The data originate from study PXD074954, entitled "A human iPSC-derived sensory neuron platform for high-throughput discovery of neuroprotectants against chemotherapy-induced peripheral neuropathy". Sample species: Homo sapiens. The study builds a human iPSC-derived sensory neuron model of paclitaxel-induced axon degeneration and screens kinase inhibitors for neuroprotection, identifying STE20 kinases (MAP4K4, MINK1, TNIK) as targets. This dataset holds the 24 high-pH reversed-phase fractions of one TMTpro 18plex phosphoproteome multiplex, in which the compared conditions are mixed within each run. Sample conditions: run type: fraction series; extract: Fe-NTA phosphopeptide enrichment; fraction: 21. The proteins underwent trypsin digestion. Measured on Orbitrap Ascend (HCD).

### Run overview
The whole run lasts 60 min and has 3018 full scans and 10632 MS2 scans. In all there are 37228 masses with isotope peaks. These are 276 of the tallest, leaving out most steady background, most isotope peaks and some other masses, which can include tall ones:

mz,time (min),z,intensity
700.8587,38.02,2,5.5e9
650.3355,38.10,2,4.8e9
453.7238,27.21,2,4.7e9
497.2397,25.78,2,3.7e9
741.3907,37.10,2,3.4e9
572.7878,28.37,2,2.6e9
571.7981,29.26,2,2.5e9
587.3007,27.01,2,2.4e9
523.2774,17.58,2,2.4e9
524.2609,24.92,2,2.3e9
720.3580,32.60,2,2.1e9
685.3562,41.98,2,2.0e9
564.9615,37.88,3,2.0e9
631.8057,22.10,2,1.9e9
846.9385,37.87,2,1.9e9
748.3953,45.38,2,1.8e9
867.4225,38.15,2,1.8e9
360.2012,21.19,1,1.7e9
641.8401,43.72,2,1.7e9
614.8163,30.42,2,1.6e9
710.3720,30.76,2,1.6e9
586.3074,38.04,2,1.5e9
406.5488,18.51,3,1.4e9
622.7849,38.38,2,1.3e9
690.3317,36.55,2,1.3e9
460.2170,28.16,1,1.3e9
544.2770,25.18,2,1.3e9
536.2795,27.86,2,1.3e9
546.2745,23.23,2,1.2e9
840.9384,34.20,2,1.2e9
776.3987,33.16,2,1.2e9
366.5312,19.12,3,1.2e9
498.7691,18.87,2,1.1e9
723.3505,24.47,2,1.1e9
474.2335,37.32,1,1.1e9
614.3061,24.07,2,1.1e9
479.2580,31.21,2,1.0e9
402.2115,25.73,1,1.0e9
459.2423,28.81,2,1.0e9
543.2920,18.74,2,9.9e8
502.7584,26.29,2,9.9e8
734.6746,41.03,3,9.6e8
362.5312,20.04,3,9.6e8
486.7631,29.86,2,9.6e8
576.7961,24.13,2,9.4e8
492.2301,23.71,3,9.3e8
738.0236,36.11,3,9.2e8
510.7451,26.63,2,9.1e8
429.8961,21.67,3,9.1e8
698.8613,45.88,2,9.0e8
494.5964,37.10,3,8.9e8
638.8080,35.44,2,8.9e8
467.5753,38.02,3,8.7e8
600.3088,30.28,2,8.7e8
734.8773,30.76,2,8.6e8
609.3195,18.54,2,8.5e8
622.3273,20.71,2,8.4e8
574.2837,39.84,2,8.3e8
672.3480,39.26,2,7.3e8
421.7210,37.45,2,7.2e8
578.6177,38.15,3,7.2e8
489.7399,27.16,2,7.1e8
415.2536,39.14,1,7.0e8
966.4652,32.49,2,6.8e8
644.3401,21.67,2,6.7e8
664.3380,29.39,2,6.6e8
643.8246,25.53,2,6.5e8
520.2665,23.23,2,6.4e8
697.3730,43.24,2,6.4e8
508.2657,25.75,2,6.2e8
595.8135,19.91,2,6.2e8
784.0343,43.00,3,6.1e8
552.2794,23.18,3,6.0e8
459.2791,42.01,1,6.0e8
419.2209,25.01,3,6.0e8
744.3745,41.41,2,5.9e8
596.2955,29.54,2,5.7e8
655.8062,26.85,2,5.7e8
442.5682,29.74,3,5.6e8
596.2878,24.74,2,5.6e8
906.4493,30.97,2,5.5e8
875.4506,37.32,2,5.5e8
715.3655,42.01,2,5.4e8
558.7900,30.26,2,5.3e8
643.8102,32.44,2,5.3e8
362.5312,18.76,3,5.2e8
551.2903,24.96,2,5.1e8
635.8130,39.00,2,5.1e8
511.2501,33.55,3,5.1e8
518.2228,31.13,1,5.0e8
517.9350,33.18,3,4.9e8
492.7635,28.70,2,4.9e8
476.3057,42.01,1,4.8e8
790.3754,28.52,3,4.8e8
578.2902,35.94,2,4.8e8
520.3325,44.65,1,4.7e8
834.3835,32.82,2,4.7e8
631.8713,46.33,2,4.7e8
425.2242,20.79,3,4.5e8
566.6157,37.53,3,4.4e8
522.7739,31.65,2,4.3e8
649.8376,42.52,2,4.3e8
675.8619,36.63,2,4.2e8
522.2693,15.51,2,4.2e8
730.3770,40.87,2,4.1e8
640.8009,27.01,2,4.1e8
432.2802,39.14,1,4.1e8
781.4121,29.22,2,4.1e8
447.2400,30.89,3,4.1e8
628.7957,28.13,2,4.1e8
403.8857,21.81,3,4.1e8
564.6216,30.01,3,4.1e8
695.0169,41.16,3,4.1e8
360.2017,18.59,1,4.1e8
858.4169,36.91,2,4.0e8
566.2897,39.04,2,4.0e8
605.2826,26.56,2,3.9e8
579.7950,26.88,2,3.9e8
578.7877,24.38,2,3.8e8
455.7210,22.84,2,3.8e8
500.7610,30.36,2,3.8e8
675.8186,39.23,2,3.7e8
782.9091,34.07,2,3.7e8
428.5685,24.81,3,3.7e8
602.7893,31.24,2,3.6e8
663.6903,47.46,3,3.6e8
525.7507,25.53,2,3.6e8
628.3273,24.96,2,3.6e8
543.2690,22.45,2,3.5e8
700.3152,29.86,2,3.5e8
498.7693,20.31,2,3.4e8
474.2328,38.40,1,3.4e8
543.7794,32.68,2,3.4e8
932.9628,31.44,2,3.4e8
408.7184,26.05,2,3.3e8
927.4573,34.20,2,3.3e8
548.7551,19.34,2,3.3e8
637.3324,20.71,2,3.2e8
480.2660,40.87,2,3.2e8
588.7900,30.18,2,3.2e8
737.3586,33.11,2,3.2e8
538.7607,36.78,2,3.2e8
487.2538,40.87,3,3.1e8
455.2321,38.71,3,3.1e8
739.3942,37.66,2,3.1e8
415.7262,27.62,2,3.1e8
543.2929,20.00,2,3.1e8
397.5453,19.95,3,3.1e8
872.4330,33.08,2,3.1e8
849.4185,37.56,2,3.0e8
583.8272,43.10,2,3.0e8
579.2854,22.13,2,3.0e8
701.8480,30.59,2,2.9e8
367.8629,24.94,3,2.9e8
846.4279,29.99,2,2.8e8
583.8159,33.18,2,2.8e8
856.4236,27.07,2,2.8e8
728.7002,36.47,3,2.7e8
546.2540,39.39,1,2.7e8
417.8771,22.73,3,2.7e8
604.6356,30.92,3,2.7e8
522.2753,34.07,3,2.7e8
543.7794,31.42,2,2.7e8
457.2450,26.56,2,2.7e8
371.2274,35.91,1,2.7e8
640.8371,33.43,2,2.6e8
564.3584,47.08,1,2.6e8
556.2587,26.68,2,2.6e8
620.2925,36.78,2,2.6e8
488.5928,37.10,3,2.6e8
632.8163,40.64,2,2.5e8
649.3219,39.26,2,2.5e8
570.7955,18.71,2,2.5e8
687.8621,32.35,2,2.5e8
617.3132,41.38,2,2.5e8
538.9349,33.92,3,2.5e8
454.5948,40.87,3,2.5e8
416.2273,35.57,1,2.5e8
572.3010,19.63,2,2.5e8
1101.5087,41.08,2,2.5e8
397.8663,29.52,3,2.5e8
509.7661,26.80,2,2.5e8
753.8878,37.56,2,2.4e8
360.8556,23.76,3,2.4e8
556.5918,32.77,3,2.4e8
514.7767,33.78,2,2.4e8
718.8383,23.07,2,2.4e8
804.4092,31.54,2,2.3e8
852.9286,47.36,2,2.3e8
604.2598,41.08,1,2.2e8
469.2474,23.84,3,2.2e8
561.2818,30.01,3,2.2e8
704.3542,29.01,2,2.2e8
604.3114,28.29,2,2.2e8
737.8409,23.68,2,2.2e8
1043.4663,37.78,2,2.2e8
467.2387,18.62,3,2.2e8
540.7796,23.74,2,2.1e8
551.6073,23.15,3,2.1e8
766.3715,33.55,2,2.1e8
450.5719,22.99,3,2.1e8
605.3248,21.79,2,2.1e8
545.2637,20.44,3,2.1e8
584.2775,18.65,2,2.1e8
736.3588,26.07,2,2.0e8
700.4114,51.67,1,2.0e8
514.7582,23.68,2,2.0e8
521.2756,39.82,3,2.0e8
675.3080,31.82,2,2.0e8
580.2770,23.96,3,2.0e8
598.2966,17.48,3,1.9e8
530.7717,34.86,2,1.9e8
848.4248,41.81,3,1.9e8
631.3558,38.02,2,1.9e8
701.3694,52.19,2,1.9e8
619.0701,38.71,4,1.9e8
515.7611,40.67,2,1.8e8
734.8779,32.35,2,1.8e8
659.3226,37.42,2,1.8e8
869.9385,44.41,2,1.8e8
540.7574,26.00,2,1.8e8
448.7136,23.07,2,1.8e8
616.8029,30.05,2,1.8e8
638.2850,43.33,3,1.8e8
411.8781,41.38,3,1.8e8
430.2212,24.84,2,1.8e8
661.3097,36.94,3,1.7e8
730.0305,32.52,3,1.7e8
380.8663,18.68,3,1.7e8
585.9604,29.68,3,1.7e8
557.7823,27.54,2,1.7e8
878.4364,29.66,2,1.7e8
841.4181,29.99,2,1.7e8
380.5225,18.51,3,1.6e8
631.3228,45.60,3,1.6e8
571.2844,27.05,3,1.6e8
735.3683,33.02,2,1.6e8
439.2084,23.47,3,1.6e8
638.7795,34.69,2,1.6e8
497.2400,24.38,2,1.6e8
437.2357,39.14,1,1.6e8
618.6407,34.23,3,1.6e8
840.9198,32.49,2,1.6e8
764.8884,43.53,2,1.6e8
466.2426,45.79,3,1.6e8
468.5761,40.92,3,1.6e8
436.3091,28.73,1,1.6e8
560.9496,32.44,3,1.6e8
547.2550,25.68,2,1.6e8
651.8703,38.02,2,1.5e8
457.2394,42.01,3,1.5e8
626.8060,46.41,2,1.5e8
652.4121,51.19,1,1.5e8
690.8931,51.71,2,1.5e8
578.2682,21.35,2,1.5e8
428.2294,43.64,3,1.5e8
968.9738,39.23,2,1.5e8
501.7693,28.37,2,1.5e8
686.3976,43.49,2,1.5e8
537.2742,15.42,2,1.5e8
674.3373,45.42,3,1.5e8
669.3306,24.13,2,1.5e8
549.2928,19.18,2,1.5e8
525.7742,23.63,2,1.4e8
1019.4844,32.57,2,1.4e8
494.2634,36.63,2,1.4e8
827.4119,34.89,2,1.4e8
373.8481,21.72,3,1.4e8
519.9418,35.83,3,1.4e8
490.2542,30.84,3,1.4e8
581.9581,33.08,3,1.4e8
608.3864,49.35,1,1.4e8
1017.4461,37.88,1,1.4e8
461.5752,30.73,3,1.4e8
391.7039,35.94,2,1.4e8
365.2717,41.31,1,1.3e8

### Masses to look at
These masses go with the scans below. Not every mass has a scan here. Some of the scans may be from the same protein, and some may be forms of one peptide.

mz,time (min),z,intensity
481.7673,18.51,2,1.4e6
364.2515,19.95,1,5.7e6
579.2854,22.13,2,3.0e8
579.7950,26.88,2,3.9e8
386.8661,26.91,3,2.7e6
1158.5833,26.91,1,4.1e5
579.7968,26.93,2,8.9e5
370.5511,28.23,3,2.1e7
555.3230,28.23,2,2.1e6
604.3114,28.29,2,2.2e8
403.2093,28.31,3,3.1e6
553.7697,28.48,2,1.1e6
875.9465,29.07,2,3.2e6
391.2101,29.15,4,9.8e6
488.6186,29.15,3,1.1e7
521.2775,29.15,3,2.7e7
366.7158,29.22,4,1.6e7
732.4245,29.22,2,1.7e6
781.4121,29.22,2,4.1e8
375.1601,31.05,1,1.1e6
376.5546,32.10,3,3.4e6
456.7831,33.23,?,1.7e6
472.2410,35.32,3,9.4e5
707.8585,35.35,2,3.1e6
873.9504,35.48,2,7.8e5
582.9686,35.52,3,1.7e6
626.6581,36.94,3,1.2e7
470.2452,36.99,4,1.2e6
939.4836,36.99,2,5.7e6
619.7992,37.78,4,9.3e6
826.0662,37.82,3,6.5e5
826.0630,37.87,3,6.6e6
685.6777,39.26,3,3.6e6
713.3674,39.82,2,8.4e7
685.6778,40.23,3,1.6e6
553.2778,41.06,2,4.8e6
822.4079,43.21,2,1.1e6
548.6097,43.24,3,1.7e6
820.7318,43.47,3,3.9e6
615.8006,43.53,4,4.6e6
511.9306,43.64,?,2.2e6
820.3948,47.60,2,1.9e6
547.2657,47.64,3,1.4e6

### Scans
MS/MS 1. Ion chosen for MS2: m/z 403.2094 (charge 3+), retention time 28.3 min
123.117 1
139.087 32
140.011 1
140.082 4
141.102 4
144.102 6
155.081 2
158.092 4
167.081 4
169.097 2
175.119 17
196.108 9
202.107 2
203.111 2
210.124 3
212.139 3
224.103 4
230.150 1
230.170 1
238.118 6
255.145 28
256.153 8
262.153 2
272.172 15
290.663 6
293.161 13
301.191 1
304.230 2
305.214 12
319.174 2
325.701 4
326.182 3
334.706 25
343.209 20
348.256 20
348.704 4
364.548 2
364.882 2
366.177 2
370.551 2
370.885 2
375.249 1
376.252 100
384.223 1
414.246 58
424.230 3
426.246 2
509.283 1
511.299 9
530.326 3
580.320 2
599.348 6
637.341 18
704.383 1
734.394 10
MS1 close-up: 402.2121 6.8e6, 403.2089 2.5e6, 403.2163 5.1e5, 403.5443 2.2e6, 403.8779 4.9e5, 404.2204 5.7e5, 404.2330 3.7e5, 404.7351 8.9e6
Ranked matches:
1. (tmtpro)-APGS(ph)PAAPR | 99%
From: Neural proliferation differentiation and control protein 1 (NPDC1, Q9NQX5)
Ion assignments: int PA-CO 141.102, int PG 155.081, y1-NH3 158.092, int PA 169.097, y1 175.119, y2-NH3 255.145, y5++ 256.153, y2 272.172, y6-H3PO4++ 290.663, cleaved tag 305.214, y7-H3PO4++ 319.174, y3-NH3 326.182, y3 343.209, a1 348.256, p-H3PO4+++ 370.551, p-H3PO4+++ 13C 370.885, b1 376.252, y4 414.246, y5 511.299, b3 530.326, y6-H3PO4 580.320, b4-H3PO4 599.348, y7-H3PO4 637.341, y8-H3PO4 734.394

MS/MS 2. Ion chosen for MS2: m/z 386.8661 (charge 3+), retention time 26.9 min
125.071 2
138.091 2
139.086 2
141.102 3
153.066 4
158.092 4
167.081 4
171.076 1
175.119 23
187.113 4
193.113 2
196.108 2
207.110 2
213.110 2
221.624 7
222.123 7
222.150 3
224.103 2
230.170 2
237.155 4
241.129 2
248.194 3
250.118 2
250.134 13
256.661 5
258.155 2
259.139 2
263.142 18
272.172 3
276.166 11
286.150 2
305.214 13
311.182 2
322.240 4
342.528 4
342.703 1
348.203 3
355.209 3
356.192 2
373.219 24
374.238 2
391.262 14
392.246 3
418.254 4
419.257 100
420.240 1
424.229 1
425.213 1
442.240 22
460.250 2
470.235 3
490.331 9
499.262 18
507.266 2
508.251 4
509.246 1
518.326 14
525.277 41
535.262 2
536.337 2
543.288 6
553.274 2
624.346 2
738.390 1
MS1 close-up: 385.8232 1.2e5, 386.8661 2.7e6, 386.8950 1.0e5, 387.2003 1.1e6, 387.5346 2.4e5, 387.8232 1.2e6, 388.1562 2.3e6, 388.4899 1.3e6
Ranked matches:
1. (tmtpro)-NVTS(ph)PTR | 95%
From: BTB/POZ domain-containing protein 10 (BTBD10, Q9BSF8)
Ion assignments: y1-NH3 158.092, y1 175.119, y3++ 187.113, y4-H3PO4++ 221.624, y2-H2O 258.155, y2-NH3 259.139, y2 276.166, cleaved tag 305.214, y3-H2O 355.209, y3-NH3 356.192, y3 373.219, a1 391.262, b1 419.257, y4-H3PO4 442.240, a2 490.331, b2 518.326, y5-H3PO4 543.288

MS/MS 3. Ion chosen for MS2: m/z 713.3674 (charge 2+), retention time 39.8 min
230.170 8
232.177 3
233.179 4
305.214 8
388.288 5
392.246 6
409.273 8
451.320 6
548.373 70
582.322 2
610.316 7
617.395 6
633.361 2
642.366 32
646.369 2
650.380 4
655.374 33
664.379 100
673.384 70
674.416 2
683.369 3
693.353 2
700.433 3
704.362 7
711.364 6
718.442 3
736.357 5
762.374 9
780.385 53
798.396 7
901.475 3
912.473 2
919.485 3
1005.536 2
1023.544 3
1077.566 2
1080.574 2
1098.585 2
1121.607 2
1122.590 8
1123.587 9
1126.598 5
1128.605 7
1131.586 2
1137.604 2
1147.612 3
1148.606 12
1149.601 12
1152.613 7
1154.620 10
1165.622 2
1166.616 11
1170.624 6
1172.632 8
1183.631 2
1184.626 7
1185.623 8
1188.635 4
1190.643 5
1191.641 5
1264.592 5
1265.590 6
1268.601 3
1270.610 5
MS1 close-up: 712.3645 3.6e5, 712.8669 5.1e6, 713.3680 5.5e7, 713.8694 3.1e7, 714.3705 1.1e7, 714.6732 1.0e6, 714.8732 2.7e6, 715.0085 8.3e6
Ranked matches:
1. (tmtpro)-FGDSS(ph)PK(tmtpro) | 40%
From: E3 ubiquitin-protein ligase RNF149 (RNF149, Q8NC42), if the peptide is right
Ion assignments: cleaved tag 305.214, y1 451.320, y2 548.373, y3-H3PO4 617.395, p-H3PO4++ 664.379, a4 683.369, b4-H2O 693.353, p-H2O++ 704.362, b4 711.364, b5-H3PO4 780.385

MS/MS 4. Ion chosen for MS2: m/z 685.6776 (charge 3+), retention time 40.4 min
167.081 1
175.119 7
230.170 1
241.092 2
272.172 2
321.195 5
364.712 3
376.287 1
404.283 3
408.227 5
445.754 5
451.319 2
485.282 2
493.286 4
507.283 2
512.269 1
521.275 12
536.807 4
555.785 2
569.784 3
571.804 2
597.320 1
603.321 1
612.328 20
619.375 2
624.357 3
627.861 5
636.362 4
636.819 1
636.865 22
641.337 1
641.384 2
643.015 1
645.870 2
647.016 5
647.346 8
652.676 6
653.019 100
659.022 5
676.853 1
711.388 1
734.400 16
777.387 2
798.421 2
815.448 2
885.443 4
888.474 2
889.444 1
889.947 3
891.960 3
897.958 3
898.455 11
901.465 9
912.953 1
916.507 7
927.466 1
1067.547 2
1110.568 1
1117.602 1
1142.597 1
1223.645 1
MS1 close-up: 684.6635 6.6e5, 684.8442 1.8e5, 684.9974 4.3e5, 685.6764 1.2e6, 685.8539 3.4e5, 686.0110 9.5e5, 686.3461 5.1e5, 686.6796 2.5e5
Ranked matches:
1. (tmtpro)-VTNDIS(ph)PESSPGVGRR | 99%
From: Pericentriolar material 1 protein (PCM1, Q15154)
Ion assignments: y1 175.119, y6++ 321.195, y7++ 364.712, a1 376.287, b1 404.283, y8++ 408.227, y10-H2O++ 512.269, y10++ 521.275, y11-H3PO4++ 555.785, y12-H3PO4++ 612.328, b3 619.375, y6-NH3 624.357, y6 641.384, p-H3PO4+++ 653.019, y7-NH3 711.388, b4 734.400, y15-H3PO4++ 777.387, y8-NH3 798.421, y8 815.448, b6-H3PO4 916.507, y9-NH3 927.466, y11-H3PO4 1110.568, b8-H3PO4 1142.597, y12-H3PO4 1223.645

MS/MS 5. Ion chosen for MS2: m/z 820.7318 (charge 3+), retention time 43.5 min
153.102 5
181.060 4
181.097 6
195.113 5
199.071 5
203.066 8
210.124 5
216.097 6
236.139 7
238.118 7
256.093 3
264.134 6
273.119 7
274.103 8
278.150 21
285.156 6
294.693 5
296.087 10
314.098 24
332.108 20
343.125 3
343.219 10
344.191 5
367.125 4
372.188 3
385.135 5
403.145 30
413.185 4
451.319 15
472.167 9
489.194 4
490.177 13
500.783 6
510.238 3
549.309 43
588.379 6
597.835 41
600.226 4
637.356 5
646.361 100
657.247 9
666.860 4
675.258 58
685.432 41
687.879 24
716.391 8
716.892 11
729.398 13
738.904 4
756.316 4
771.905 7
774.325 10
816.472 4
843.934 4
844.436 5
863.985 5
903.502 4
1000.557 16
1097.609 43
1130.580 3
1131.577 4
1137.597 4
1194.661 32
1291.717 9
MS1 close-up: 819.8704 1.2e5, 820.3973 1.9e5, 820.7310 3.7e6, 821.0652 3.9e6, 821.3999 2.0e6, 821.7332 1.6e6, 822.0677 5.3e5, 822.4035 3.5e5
Ranked matches:
1. (ac)-SSDASQGVITT(ph)PPPPSMPHK(tmtpro) | 95%
From: Gamma-adducin (ADD3, Q9UEY8)
Ion assignments: int PP 195.113, b2-H2O 199.071, int SD 203.066, int SQ 216.097, int SDA-H2O 256.093, int SQG 273.119, int SDA 274.103, int QGV 285.156, y2++ 294.693, b3-H2O 314.098, b3 332.108, y3++ 343.219, int SQGV 372.188, b4-H2O 385.135, b4 403.145, int PPSM 413.185, y1 451.319, b5-H2O 472.167, b5 490.177, y6++ 500.783, int PPPSM 510.238, y7++ 549.309, y2 588.379, y8++ 597.835, b6-H2O 600.226, y9-H2O++ 637.356, y9++ 646.361, b7-H2O 657.247, b7 675.258, y3 685.432, y10-H3PO4++ 687.879, b8-H2O 756.316, b8 774.325, y4 816.472, y12++ 843.934, y12++ 13C 844.436, y5 903.502, y6 1000.557, y7 1097.609, y8 1194.661, y9 1291.717

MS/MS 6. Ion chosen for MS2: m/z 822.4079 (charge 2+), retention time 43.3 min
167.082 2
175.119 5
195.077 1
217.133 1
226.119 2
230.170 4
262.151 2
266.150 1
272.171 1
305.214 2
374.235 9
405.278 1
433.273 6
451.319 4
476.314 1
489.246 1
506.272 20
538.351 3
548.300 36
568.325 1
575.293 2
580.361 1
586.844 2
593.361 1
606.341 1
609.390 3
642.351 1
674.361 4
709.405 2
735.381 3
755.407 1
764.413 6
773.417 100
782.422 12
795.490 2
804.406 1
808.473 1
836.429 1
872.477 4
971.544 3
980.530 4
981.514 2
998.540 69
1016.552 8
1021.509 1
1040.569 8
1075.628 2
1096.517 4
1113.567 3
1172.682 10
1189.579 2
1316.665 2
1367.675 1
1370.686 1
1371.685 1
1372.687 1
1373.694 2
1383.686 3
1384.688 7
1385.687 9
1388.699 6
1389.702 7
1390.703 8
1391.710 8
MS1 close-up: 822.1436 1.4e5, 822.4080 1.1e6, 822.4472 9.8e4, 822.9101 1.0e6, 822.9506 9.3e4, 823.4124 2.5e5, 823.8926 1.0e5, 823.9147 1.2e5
Ranked matches:
1. (tmtpro)-QDPQVVS(ph)PFSR | 99%
From: Transcriptional repressor NF-X1 (NFX1, Q12986)
Ion assignments: y1 175.119, int PQ 226.119, y2 262.151, cleaved tag 305.214, a1 405.278, b1 433.273, y4-NH3 489.246, y4 506.272, b2 548.300, y5-H3PO4 575.293, y6-H3PO4 674.361, b4-H2O 755.407, b4 773.417, b5 872.477, b6 971.544, y9-H3PO4 998.540, b7-H3PO4 1040.569, y9 1096.517, y10-H3PO4 1113.567

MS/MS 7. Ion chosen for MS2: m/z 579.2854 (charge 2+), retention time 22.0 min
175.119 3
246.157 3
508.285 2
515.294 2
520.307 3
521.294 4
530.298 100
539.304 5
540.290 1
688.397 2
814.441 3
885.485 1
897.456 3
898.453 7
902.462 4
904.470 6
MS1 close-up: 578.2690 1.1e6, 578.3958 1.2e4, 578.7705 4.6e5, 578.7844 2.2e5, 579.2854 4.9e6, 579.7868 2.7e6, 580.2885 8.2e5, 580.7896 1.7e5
Ranked matches:
1. (tmtpro)-GGTPAGS(ph)AR | 99%
From: Dihydropyrimidinase-related protein 3 (DPYSL3, Q14195)
Ion assignments: y1 175.119, y2 246.157, b3 520.307, p-H3PO4++ 530.298, y6-H3PO4 540.290, b5 688.397, b7-H3PO4 814.441, b8-H3PO4 885.485

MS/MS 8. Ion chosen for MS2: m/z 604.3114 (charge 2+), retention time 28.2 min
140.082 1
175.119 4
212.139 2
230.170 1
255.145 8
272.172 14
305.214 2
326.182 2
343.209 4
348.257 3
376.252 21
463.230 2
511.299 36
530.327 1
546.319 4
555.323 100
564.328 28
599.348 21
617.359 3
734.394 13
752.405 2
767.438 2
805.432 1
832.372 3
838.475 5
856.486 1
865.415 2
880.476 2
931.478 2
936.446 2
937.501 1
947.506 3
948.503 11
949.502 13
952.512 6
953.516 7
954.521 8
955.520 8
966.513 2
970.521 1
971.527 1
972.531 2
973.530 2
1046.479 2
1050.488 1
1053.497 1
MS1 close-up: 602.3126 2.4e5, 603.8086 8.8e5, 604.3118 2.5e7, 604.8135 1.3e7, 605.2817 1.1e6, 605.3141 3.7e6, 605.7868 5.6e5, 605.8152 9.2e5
The same neutral mass as scan 1, at another charge and at about the same time. Recurring here: scan 1's b1, b3, y1, y2, y3 and y5.
Ranked matches:
1. (tmtpro)-APGS(ph)PAAPR | 99%
From: Neural proliferation differentiation and control protein 1 (NPDC1, Q9NQX5)
Ion assignments: y1 175.119, y2-NH3 255.145, y2 272.172, cleaved tag 305.214, y3-NH3 326.182, y3 343.209, a1 348.257, b1 376.252, y5 511.299, b3 530.327, p-H3PO4++ 555.323, b4-H3PO4 599.348, y8-H3PO4 734.394, b6-H3PO4 767.438, y8 832.372, b7-H3PO4 838.475, b6 865.415, b7 936.446

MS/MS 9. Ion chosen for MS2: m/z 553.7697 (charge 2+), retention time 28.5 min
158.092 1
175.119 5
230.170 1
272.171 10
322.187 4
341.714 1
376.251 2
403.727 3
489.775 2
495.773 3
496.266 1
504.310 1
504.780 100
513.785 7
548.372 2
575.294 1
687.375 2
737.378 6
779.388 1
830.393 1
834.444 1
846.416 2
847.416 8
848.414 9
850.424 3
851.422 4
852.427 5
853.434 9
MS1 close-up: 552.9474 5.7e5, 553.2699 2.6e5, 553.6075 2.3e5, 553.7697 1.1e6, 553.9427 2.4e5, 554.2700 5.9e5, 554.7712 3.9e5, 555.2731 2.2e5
Ranked matches:
1. (tmtpro)-AQGGS(ph)FR | 98%
From: Armadillo repeat-containing protein 5 (ARMC5, Q96C12)
Ion assignments: y1-NH3 158.092, y1 175.119, y2 322.187, b1 376.251, b2 504.310, p-H3PO4++ 504.780, b5-H3PO4 687.375, b6-H3PO4 834.444

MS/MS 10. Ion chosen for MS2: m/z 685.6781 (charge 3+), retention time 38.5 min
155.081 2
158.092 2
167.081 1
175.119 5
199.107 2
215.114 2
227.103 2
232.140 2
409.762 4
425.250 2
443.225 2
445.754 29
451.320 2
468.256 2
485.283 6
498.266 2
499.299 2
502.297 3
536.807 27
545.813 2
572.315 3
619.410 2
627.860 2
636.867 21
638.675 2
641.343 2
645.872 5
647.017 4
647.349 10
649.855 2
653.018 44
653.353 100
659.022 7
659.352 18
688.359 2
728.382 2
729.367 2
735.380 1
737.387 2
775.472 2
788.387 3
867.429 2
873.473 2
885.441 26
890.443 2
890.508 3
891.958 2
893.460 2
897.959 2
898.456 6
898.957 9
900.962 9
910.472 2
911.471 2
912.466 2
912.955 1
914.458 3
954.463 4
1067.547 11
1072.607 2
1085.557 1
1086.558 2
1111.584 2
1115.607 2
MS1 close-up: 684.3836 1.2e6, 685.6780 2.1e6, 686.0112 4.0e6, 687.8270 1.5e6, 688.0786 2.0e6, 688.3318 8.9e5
Ranked matches:
1. (tmtpro)-RVTNDIS(ph)PESSPGVGR | 99%
From: Pericentriolar material 1 protein (PCM1, Q15154)
Ion assignments: int PG 155.081, y1-NH3 158.092, y1 175.119, int PE-CO 199.107, y2-NH3 215.114, int PE 227.103, y2 232.140, y9++ 443.225, b5++ 445.754, y5-NH3 468.256, y5 485.283, b6++ 502.297, b7-H3PO4++ 536.807, y6 572.315, b9-H3PO4++ 649.855, p-H3PO4+++ 653.018, p-H3PO4+++ 13C 653.353, y7 659.352, b4 775.472, y8 788.387, y9-H2O 867.429, b5-NH3 873.473, y9 885.441, b5 890.508, y10-H3PO4 954.463, y11-H3PO4 1067.547, b7-H3PO4 1072.607

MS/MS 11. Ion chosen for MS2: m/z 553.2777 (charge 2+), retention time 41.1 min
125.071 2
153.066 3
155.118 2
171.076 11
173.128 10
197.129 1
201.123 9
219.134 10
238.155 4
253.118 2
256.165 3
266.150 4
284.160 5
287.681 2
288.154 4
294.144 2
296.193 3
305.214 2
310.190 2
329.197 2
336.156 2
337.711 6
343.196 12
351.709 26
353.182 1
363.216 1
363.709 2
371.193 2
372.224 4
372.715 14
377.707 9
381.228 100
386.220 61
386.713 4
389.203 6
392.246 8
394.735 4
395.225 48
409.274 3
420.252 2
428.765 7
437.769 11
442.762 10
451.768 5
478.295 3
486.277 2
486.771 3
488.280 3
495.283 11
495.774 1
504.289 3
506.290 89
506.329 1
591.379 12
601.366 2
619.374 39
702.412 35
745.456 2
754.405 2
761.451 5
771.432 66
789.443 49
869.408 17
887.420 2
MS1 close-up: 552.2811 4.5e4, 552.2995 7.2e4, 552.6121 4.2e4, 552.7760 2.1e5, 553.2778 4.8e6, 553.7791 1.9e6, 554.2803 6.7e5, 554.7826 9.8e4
Ranked matches:
1. (tmtpro)-SNIT(ph)SLS | 85%
2. (tmtpro)-SNITS(ph)LS | 10%
The fragments leave the site open.
From: Dihydropyrimidinase-related protein 3 (DPYSL3, Q14195) (or a close relative)
Ion assignments under the best match: y2-H2O 201.123, y2 219.134, y3-H2O 288.154, cleaved tag 305.214, y4-H3PO4 389.203, b1 392.246, a2 478.295, b2-H2O 488.280, p-H3PO4++ 504.289, b2 506.290, a3 591.379, b3-H2O 601.366, b3 619.374, b4-H3PO4 702.412, b5-H3PO4 789.443, b5-H2O 869.408, b5 887.420

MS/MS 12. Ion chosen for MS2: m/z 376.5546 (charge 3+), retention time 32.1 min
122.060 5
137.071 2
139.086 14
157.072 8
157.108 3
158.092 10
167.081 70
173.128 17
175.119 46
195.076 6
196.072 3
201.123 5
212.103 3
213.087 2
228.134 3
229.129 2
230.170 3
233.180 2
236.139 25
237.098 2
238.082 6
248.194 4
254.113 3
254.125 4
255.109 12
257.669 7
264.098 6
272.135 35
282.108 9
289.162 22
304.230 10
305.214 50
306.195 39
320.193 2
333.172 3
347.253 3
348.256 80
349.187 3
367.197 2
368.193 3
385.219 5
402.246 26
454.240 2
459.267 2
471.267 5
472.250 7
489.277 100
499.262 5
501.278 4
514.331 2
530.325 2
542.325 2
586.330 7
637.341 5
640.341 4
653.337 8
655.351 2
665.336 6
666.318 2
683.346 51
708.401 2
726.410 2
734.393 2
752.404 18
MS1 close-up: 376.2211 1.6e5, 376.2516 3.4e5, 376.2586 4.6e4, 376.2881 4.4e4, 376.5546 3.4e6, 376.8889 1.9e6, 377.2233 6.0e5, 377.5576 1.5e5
Ranked matches:
1. (tmtpro)-APGSPAAPR | 40%
From: Neural proliferation differentiation and control protein 1 (NPDC1, Q9NQX5), if the peptide is right
Ion assignments: y1-H2O 157.108, y1-NH3 158.092, y1 175.119, cleaved tag 305.214, a1 348.256, y8-NH3++ 368.193, b3 530.325, y7-H2O 637.341, y7 655.351, y8-H2O 734.393, y8 752.404

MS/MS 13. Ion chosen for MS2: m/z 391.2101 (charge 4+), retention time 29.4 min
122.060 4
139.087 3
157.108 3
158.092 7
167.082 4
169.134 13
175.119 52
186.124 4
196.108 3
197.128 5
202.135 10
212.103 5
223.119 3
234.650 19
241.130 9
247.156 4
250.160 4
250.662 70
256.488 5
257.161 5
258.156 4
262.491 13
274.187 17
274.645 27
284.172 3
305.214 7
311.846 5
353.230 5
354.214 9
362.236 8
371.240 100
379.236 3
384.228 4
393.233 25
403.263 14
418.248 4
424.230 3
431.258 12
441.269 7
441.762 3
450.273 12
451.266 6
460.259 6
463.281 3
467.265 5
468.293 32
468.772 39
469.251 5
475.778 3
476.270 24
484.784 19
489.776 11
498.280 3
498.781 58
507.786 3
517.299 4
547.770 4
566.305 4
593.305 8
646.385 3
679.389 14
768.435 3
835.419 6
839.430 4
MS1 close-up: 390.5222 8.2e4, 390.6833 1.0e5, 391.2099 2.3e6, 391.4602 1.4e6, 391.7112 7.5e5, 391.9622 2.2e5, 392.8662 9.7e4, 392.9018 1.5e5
Ranked matches:
1. (tmtpro)-GS(ph)PTRPNPPVR | 98%
From: Dihydropyrimidinase-related protein 3 (DPYSL3, Q14195)
Ion assignments: y1-H2O 157.108, y1-NH3 158.092, int PV-CO 169.134, y1 175.119, y3++ 186.124, int PV 197.128, int PN 212.103, y4++ 234.650, y2-NH3 257.161, int TR 258.156, y2 274.187, cleaved tag 305.214, y3-H2O 353.230, y3-NH3 354.214, b1 362.236, y3 371.240, b5-H3PO4++ 393.233, y7++ 418.248, b2-H3PO4 431.258, b6-H3PO4++ 441.762, y4-NH3 451.266, y8-NH3++ 460.259, y4 468.293, y8++ 468.772, int TRPN 469.251, b7-H3PO4++ 498.781, y9++ 517.299, b7++ 547.770, int PTRPN 566.305, y6 679.389

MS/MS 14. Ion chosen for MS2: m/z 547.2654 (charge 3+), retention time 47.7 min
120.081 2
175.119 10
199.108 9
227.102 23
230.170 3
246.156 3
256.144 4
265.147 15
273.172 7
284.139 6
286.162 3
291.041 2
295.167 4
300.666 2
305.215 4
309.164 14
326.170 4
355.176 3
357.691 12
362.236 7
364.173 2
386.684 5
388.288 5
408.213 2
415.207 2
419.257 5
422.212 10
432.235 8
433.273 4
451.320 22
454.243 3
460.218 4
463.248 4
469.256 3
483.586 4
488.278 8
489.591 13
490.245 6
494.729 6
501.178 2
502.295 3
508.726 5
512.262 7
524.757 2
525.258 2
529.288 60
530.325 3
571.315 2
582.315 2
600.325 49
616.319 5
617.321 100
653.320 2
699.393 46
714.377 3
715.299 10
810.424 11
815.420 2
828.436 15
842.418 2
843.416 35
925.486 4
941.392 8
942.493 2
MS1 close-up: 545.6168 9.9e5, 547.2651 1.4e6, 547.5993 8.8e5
Ranked matches:
1. (tmtpro)-GAS(ph)DPEVAPWAR | 99%
From: Mitochondrial carrier homolog 1 (MTCH1, Q9NZJ7)
Ion assignments: y1 175.119, int PE-CO 199.108, int PE 227.102, y2 246.156, int PW-CO 256.144, y4++ 265.147, int PW 284.139, y5++ 300.666, cleaved tag 305.215, int PEV 326.170, int APW 355.176, b1 362.236, y3-NH3 415.207, y3 432.235, b2 433.273, y8-H2O++ 454.243, y8++ 463.248, b3-H3PO4 502.295, y4-NH3 512.262, y4 529.288, y5 600.325, b4-H3PO4 617.321, y6 699.393, b5-H3PO4 714.377, b4 715.299, y7-H2O 810.424, y7 828.436, b6-H3PO4 843.416, y8 925.486, b6 941.392, b7-H3PO4 942.493

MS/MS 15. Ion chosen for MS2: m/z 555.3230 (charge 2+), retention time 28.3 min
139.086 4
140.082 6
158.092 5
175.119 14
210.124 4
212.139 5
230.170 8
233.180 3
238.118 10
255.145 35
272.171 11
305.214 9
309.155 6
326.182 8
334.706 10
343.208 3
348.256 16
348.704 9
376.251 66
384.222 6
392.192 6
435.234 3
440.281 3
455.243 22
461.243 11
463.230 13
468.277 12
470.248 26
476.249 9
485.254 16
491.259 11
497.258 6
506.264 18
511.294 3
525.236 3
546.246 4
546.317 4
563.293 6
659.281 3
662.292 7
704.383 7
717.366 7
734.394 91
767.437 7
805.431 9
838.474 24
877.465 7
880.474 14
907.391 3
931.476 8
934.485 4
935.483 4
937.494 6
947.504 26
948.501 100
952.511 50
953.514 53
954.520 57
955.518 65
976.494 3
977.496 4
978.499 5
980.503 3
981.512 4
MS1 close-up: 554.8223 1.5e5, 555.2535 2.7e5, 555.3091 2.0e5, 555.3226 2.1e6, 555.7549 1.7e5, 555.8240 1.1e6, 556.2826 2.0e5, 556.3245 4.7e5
Compared with scan 1, the neutral mass is about 97.97 Da lighter. Recurring here: that scan's b1, y1, y2, y3 and y5.
Ranked matches:
1. (tmtpro)-APGS(-h2o)PAAPR | 90%
From: Neural proliferation differentiation and control protein 1 (NPDC1, Q9NQX5)
Ion assignments: y1-NH3 158.092, y1 175.119, int S(-h2o)PA 238.118, y2-NH3 255.145, y2 272.171, cleaved tag 305.214, int S(-h2o)PAA 309.155, y3-NH3 326.182, y3 343.208, a1 348.256, b1 376.251, int PGS(-h2o)PA 392.192, int PGS(-h2o)PAA 463.230, y5 511.294, p-H2O++ 546.317, y6-NH3 563.293, y8-NH3 717.366, y8 734.394, b6 767.437, b7 838.474

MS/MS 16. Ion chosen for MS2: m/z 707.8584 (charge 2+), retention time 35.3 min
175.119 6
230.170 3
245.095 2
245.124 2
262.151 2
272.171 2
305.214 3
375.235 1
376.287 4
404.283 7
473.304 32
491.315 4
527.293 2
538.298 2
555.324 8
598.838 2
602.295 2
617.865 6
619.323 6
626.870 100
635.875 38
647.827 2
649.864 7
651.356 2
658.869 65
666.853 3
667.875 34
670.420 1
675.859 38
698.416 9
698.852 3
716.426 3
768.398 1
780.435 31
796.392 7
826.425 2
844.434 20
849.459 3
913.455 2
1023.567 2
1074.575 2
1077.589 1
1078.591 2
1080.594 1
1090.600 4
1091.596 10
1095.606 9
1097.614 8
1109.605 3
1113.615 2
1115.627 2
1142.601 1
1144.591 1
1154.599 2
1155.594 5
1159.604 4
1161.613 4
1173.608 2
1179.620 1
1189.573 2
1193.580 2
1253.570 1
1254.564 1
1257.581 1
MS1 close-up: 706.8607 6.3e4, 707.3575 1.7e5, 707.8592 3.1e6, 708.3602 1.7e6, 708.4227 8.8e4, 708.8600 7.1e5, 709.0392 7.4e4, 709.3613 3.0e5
Ranked matches:
1. (tmtpro)-VS(ph)PQPM(ox)ISR | 99%
From: SLAIN motif-containing protein 2 (SLAIN2, Q9P270)
Ion assignments: y1 175.119, y2-NH3 245.124, y2 262.151, cleaved tag 305.214, y3 375.235, a1 376.287, b1 404.283, b2-H3PO4 473.304, y5-CH4SO 555.324, y5-NH3 602.295, y5 619.323, p-H3PO4++ 658.869, p-CH4SO++ 675.859, b4-H3PO4 698.416, p-H2O++ 698.852, a4 768.398, y7-CH4SO 780.435, b4 796.392, y7-H2O 826.425, y7 844.434, y8-H3PO4 913.455

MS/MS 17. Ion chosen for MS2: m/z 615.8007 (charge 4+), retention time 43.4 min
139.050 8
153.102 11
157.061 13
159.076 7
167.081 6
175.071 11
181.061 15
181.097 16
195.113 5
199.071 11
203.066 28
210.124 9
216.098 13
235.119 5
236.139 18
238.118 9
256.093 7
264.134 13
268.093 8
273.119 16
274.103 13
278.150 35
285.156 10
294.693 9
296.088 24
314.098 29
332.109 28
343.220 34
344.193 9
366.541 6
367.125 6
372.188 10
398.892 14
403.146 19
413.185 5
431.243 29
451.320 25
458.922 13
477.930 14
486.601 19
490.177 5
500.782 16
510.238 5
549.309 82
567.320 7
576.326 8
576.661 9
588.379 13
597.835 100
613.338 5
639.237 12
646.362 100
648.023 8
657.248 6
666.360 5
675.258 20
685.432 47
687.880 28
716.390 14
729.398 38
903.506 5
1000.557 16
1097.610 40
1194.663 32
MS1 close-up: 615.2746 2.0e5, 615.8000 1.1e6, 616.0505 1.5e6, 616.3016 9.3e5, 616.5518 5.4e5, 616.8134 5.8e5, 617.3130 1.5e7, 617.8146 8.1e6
The same neutral mass as scan 5, in a different charge state and at about the same time. Recurring here: that scan's y5, y6, y6++, y7, y7++, y8, y8++ and y9++.
Ranked matches:
1. (ac)-SSDASQGVITT(ph)PPPPSMPHK(tmtpro) | 95%
From: Gamma-adducin (ADD3, Q9UEY8)
Ion assignments: int AS 159.076, int SD-CO 175.071, int PP 195.113, b2-H2O 199.071, int SD 203.066, int SQ 216.098, int PH 235.119, int SDA-H2O 256.093, int SQG 273.119, int SDA 274.103, int QGV 285.156, y2++ 294.693, b3-H2O 314.098, b3 332.109, y3++ 343.220, y7+++ 366.541, int SQGV 372.188, y8+++ 398.892, b4 403.146, int PPSM 413.185, y9+++ 431.243, y1 451.320, b5 490.177, y6++ 500.782, int PPPSM 510.238, y7++ 549.309, y2 588.379, y8++ 597.835, y9++ 646.362, b7-H2O 657.248, b7 675.258, y3 685.432, y10-H3PO4++ 687.880, y5 903.506, y6 1000.557, y7 1097.610, y8 1194.663

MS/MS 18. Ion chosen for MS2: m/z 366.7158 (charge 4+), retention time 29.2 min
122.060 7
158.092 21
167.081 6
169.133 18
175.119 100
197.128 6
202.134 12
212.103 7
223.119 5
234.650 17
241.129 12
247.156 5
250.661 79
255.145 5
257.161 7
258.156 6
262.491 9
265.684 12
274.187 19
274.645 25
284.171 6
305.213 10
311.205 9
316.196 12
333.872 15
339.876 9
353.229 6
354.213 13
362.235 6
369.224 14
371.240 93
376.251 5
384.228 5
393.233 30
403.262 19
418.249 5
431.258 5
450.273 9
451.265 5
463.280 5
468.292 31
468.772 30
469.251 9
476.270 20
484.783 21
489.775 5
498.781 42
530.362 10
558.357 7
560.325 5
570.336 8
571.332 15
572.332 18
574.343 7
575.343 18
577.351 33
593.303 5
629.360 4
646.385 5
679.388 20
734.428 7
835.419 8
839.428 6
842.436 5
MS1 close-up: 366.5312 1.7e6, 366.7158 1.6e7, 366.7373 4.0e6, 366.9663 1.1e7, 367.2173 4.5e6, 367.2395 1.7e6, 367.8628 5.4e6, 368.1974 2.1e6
Against scan 13, the neutral mass is about 97.98 Da lighter. The peaks in common include scan 13's y1, y2, y3, y4, y4++, y6, y7++ and y8++. Shifted by that mass, divided by the ion's charge: scan 13's b7++ to 498.781.
Ranked matches:
1. (tmtpro)-GS(-h2o)PTRPNPPVR | 85%
From: Dihydropyrimidinase-related protein 3 (DPYSL3, Q14195)
Ion assignments: y1-NH3 158.092, int S(-h2o)P 167.081, int PV-CO 169.133, y1 175.119, int PV 197.128, int PN 212.103, y4++ 234.650, y2-NH3 257.161, int TR 258.156, y2 274.187, cleaved tag 305.213, y3-H2O 353.229, y3-NH3 354.213, b1 362.235, y3 371.240, b5-H2O++ 384.228, b5++ 393.233, a2 403.262, y7++ 418.249, b2 431.258, y4-NH3 451.265, y4 468.292, y8++ 468.772, int TRPN 469.251, b7-H2O++ 489.775, b7++ 498.781, b4 629.360, y6 679.388

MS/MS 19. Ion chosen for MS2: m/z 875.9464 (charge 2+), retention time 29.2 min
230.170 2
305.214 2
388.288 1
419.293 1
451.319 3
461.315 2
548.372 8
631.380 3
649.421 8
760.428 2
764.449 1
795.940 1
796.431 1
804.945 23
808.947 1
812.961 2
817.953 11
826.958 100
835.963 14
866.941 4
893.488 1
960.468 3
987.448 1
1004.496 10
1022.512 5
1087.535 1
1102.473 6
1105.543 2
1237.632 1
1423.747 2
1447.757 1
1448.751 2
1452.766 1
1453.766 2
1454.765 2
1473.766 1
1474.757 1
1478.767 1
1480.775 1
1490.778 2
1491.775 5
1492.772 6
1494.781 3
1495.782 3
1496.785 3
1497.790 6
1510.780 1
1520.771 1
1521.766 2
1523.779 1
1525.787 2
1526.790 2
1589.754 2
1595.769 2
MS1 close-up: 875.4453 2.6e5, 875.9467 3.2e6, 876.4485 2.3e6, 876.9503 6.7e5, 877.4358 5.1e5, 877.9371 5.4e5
Ranked matches:
1. (tmtpro)-RTS(ph)EEDTPK(tmtpro) | 60%
2. (tmtpro)-RT(ph)SEEDTPK(tmtpro) | 40%
The fragments leave the site open.
From: Inhibitor of growth protein 5 (ING5, Q8WYH8)
Ion assignments under the best match: cleaved tag 305.214, y1 451.319, b1 461.315, y2 548.372, b3-H3PO4 631.380, y3 649.421, b4-H3PO4 760.428, y4 764.449, p-H3PO4++ 826.958, p-H2O++ 866.941, y5 893.488, b5 987.448, b6-H3PO4 1004.496, b6 1102.473, b7-H3PO4 1105.543

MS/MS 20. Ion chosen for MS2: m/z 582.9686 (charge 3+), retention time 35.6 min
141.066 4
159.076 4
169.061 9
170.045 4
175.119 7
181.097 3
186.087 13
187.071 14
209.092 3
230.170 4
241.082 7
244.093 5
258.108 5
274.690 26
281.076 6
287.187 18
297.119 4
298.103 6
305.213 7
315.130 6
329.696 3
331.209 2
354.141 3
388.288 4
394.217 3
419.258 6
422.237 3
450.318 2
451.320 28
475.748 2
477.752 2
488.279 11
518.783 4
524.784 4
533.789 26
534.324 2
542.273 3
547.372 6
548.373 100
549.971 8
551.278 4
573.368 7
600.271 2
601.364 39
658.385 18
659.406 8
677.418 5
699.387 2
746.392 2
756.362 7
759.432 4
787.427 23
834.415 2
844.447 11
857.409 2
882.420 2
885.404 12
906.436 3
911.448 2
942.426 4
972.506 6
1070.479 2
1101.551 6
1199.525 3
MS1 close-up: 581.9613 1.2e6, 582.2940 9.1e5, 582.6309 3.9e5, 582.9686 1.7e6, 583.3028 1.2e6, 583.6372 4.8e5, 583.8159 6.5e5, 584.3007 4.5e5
Ranked matches:
1. (tmtpro)-NS(ph)LGEGQEPK(tmtpro) | 99%
From: Rho family-interacting cell polarization regulator 2 (RIPOR2, Q9Y4F9)
Ion assignments: int GE-CO 159.076, int GE-H2O 169.061, int GQ 186.087, int GE 187.071, int GEG 244.093, int QE 258.108, y2++ 274.690, int EGQ-H2O 297.119, cleaved tag 305.213, int EGQ 315.130, b1 419.258, y1 451.320, b2-H3PO4 488.279, y7++ 524.784, y2 548.373, b3-H3PO4 601.364, b4-H3PO4 658.385, y3-H2O 659.406, y3 677.418, b4 756.362, b5-H3PO4 787.427, b6-H3PO4 844.447, a5 857.409, b5 885.404, b6 942.426, b7-H3PO4 972.506, b7 1070.479, b8-H3PO4 1101.551, b8 1199.525

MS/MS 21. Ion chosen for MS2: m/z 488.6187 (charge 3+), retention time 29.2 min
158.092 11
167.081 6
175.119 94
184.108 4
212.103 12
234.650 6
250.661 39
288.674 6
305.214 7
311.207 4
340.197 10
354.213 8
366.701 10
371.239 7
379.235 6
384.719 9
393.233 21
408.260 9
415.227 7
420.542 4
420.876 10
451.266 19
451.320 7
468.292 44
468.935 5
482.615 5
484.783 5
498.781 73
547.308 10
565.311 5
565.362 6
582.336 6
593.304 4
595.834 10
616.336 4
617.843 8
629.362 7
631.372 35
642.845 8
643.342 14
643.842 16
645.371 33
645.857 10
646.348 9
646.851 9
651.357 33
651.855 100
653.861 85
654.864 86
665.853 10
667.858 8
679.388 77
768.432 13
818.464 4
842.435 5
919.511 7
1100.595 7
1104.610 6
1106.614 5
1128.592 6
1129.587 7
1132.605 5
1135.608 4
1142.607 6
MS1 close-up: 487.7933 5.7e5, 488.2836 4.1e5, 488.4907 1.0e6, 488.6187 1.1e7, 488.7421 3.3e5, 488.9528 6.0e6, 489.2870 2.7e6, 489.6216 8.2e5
Same neutral mass as scan 18, at another charge and at about the same time. The peaks in common include scan 18's b4, b5++, b7++, y1, y3, y4, y4++ and y6.
Ranked matches:
1. (tmtpro)-GS(-h2o)PTRPNPPVR | 80%
2. (tmtpro)-GSPT(-h2o)RPNPPVR | 5%
The fragments leave the site open.
From: Dihydropyrimidinase-related protein 3 (DPYSL3, Q14195)
Ion assignments under the best match: y1-NH3 158.092, int S(-h2o)P 167.081, y1 175.119, int PN-CO 184.108, int PN 212.103, y4++ 234.650, cleaved tag 305.214, y6++ 340.197, y3-NH3 354.213, y3 371.239, b5-NH3++ 384.719, b5++ 393.233, y4-NH3 451.266, y4 468.292, p-H2O+++ 482.615, b7++ 498.781, b8++ 547.308, y5-NH3 565.311, y5 582.336, b9++ 595.834, b4 629.362, b10++ 645.371, y6 679.388, b5-NH3 768.432, y7-NH3 818.464, y8-NH3 919.511

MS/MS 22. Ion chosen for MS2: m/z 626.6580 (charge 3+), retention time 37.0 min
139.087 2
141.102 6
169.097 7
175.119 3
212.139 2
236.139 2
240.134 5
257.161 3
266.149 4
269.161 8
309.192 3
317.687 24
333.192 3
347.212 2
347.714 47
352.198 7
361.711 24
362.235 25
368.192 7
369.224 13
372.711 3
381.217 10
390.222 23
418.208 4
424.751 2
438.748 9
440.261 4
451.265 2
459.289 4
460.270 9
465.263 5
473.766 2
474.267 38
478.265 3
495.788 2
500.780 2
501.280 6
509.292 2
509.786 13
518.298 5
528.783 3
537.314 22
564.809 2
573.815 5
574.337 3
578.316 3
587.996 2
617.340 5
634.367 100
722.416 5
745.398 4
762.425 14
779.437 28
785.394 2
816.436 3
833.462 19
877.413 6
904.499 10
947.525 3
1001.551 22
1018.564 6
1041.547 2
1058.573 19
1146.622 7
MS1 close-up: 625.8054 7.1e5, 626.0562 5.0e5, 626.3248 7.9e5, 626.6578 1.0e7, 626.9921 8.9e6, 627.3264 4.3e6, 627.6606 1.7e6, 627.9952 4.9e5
Ranked matches:
1. (tmtpro)-GPPS(ph)PGPAAQPPAPPR | 99%
From: Selenoprotein N (SELENON, Q9NZV5)
Ion assignments: int PA-CO 141.102, int PA 169.097, y1 175.119, int PAA 240.134, int PPA 266.149, y5++ 269.161, y6++ 317.687, y3-NH3 352.198, b1 362.235, int PAAQ 368.192, y3 369.224, y4 440.261, b2 459.289, y10++ 501.280, y5 537.314, y12++ 578.316, y6-NH3 617.340, y6 634.367, b5-H3PO4 722.416, y7-NH3 745.398, y7 762.425, b6-H3PO4 779.437, y8-NH3 816.436, y8 833.462, b6 877.413, y9 904.499, b8-H3PO4 947.525, y10 1001.551, b9-H3PO4 1018.564, y11-NH3 1041.547, y11 1058.573, b10-H3PO4 1146.622

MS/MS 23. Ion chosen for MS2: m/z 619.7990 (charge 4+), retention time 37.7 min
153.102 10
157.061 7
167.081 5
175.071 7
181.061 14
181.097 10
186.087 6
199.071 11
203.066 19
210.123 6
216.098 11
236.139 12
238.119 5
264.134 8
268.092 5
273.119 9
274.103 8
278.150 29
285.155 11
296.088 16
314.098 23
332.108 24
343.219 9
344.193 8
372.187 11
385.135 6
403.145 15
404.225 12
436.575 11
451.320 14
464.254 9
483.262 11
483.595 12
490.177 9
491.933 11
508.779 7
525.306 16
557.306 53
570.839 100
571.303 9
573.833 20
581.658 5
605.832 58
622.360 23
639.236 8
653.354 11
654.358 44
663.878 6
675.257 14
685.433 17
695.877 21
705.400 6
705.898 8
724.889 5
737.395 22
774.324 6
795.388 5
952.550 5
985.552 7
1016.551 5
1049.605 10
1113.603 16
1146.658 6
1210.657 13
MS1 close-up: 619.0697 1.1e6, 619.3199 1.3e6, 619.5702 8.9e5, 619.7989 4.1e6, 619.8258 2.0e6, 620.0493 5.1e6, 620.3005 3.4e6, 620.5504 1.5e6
Relative to scan 17, this peptide measures about 15.99 Da heavier. Recurring here: scan 17's b3, b4, b5, b7, y1, y3 and y3++. Shifted by that mass, divided by the ion's charge: that scan's y6 to 1016.551, y6++ to 508.779, y7 to 1113.603, y7++ to 557.306, y8 to 1210.657.
Ranked matches:
1. (ac)-SSDASQGVITT(ph)PPPPSM(ox)PHK(tmtpro) | 95%
From: Gamma-adducin (ADD3, Q9UEY8)
Ion assignments: int SD-CO 175.071, int QG 186.087, b2-H2O 199.071, int SD 203.066, int SQ 216.098, int SQG 273.119, int SDA 274.103, int QGV 285.155, b3-H2O 314.098, b3 332.108, y3++ 343.219, int SQGV 372.187, b4-H2O 385.135, b4 403.145, y8+++ 404.225, y9+++ 436.575, y1 451.320, b5 490.177, y6++ 508.779, y7-CH4SO++ 525.306, y7++ 557.306, y8-CH4SO++ 573.833, y8++ 605.832, y9-CH4SO++ 622.360, y9++ 654.358, b7 675.257, y3 685.433, y10-H3PO4++ 695.877, b8 774.324, y11++ 795.388, y6-CH4SO 952.550, y6 1016.551, y7-CH4SO 1049.605, y7 1113.603, y8-CH4SO 1146.658, y8 1210.657

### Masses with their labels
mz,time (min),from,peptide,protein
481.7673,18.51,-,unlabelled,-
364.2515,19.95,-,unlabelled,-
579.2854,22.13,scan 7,(tmtpro)-GGTPAGS(ph)AR,DPYSL3
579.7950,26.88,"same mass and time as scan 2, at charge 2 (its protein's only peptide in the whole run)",(tmtpro)-NVTS(ph)PTR,BTBD10 (rests on one peptide)
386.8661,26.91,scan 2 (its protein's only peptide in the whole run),(tmtpro)-NVTS(ph)PTR,BTBD10 (rests on one peptide)
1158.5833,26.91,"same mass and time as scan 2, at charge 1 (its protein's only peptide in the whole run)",(tmtpro)-NVTS(ph)PTR,BTBD10 (rests on one peptide)
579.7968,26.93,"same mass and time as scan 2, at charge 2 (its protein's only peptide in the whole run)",(tmtpro)-NVTS(ph)PTR,BTBD10 (rests on one peptide)
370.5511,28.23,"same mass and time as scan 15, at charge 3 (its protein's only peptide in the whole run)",(tmtpro)-APGS(-h2o)PAAPR,NPDC1 (rests on one peptide)
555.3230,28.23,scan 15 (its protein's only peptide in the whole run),(tmtpro)-APGS(-h2o)PAAPR,NPDC1 (rests on one peptide)
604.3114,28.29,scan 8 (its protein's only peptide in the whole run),(tmtpro)-APGS(ph)PAAPR,NPDC1 (rests on one peptide)
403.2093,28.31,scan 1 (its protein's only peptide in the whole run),(tmtpro)-APGS(ph)PAAPR,NPDC1 (rests on one peptide)
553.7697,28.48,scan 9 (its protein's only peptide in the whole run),(tmtpro)-AQGGS(ph)FR,ARMC5 (rests on one peptide)
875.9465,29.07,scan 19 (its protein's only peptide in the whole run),(tmtpro)-RTS(ph)EEDTPK(tmtpro) (site uncertain),ING5 (rests on one peptide)
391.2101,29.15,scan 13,(tmtpro)-GS(ph)PTRPNPPVR,DPYSL3
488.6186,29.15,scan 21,(tmtpro)-GS(-h2o)PTRPNPPVR (site uncertain),DPYSL3
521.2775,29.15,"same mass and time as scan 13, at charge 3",(tmtpro)-GS(ph)PTRPNPPVR,DPYSL3
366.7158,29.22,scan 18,(tmtpro)-GS(-h2o)PTRPNPPVR,DPYSL3
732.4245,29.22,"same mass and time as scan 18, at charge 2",(tmtpro)-GS(-h2o)PTRPNPPVR,DPYSL3
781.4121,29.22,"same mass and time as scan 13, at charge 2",(tmtpro)-GS(ph)PTRPNPPVR,DPYSL3
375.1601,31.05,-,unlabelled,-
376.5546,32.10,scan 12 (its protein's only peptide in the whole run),(tmtpro)-APGSPAAPR (only a guess),"NPDC1, if the peptide is right (rests on one peptide)"
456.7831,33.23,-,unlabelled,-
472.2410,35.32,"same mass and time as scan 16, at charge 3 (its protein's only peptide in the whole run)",(tmtpro)-VS(ph)PQPM(ox)ISR,SLAIN2 (rests on one peptide)
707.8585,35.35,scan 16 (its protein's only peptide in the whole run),(tmtpro)-VS(ph)PQPM(ox)ISR,SLAIN2 (rests on one peptide)
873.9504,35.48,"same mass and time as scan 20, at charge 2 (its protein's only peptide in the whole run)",(tmtpro)-NS(ph)LGEGQEPK(tmtpro),RIPOR2 (rests on one peptide)
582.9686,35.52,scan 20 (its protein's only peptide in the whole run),(tmtpro)-NS(ph)LGEGQEPK(tmtpro),RIPOR2 (rests on one peptide)
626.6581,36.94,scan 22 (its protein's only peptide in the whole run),(tmtpro)-GPPS(ph)PGPAAQPPAPPR,SELENON (rests on one peptide)
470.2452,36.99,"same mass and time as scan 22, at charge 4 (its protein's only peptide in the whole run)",(tmtpro)-GPPS(ph)PGPAAQPPAPPR,SELENON (rests on one peptide)
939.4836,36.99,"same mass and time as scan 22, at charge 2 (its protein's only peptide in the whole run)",(tmtpro)-GPPS(ph)PGPAAQPPAPPR,SELENON (rests on one peptide)
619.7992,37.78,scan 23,(ac)-SSDASQGVITT(ph)PPPPSM(ox)PHK(tmtpro),ADD3
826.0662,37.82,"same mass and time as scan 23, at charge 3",(ac)-SSDASQGVITT(ph)PPPPSM(ox)PHK(tmtpro),ADD3
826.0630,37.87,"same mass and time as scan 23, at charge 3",(ac)-SSDASQGVITT(ph)PPPPSM(ox)PHK(tmtpro),ADD3
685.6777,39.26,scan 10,(tmtpro)-RVTNDIS(ph)PESSPGVGR,PCM1
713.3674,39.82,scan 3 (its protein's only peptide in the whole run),(tmtpro)-FGDSS(ph)PK(tmtpro) (only a guess),"RNF149, if the peptide is right (rests on one peptide)"
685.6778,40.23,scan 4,(tmtpro)-VTNDIS(ph)PESSPGVGRR,PCM1
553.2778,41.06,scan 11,(tmtpro)-SNIT(ph)SLS (site uncertain),DPYSL3 (or a close relative)
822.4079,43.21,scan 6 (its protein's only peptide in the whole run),(tmtpro)-QDPQVVS(ph)PFSR,NFX1 (rests on one peptide)
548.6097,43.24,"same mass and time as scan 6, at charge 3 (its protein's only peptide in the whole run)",(tmtpro)-QDPQVVS(ph)PFSR,NFX1 (rests on one peptide)
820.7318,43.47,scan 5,(ac)-SSDASQGVITT(ph)PPPPSMPHK(tmtpro),ADD3
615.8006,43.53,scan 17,(ac)-SSDASQGVITT(ph)PPPPSMPHK(tmtpro),ADD3
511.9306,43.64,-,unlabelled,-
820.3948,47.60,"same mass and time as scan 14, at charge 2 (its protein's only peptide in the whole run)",(tmtpro)-GAS(ph)DPEVAPWAR,MTCH1 (rests on one peptide)
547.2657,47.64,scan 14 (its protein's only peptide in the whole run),(tmtpro)-GAS(ph)DPEVAPWAR,MTCH1 (rests on one peptide)

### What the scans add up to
- Scans 4 and 10: 2 peptides of Pericentriolar material 1 protein (PCM1, Q15154). These scans cover residues 59-75 of its 2024 residues.
- Scans 7, 11, 13, 18 and 21: 3 peptides of Dihydropyrimidinase-related protein 3 (DPYSL3, Q14195). These scans cover residues 512-531 and 564-570 of its 570 residues. 1 of the peptides could also come from a close relative.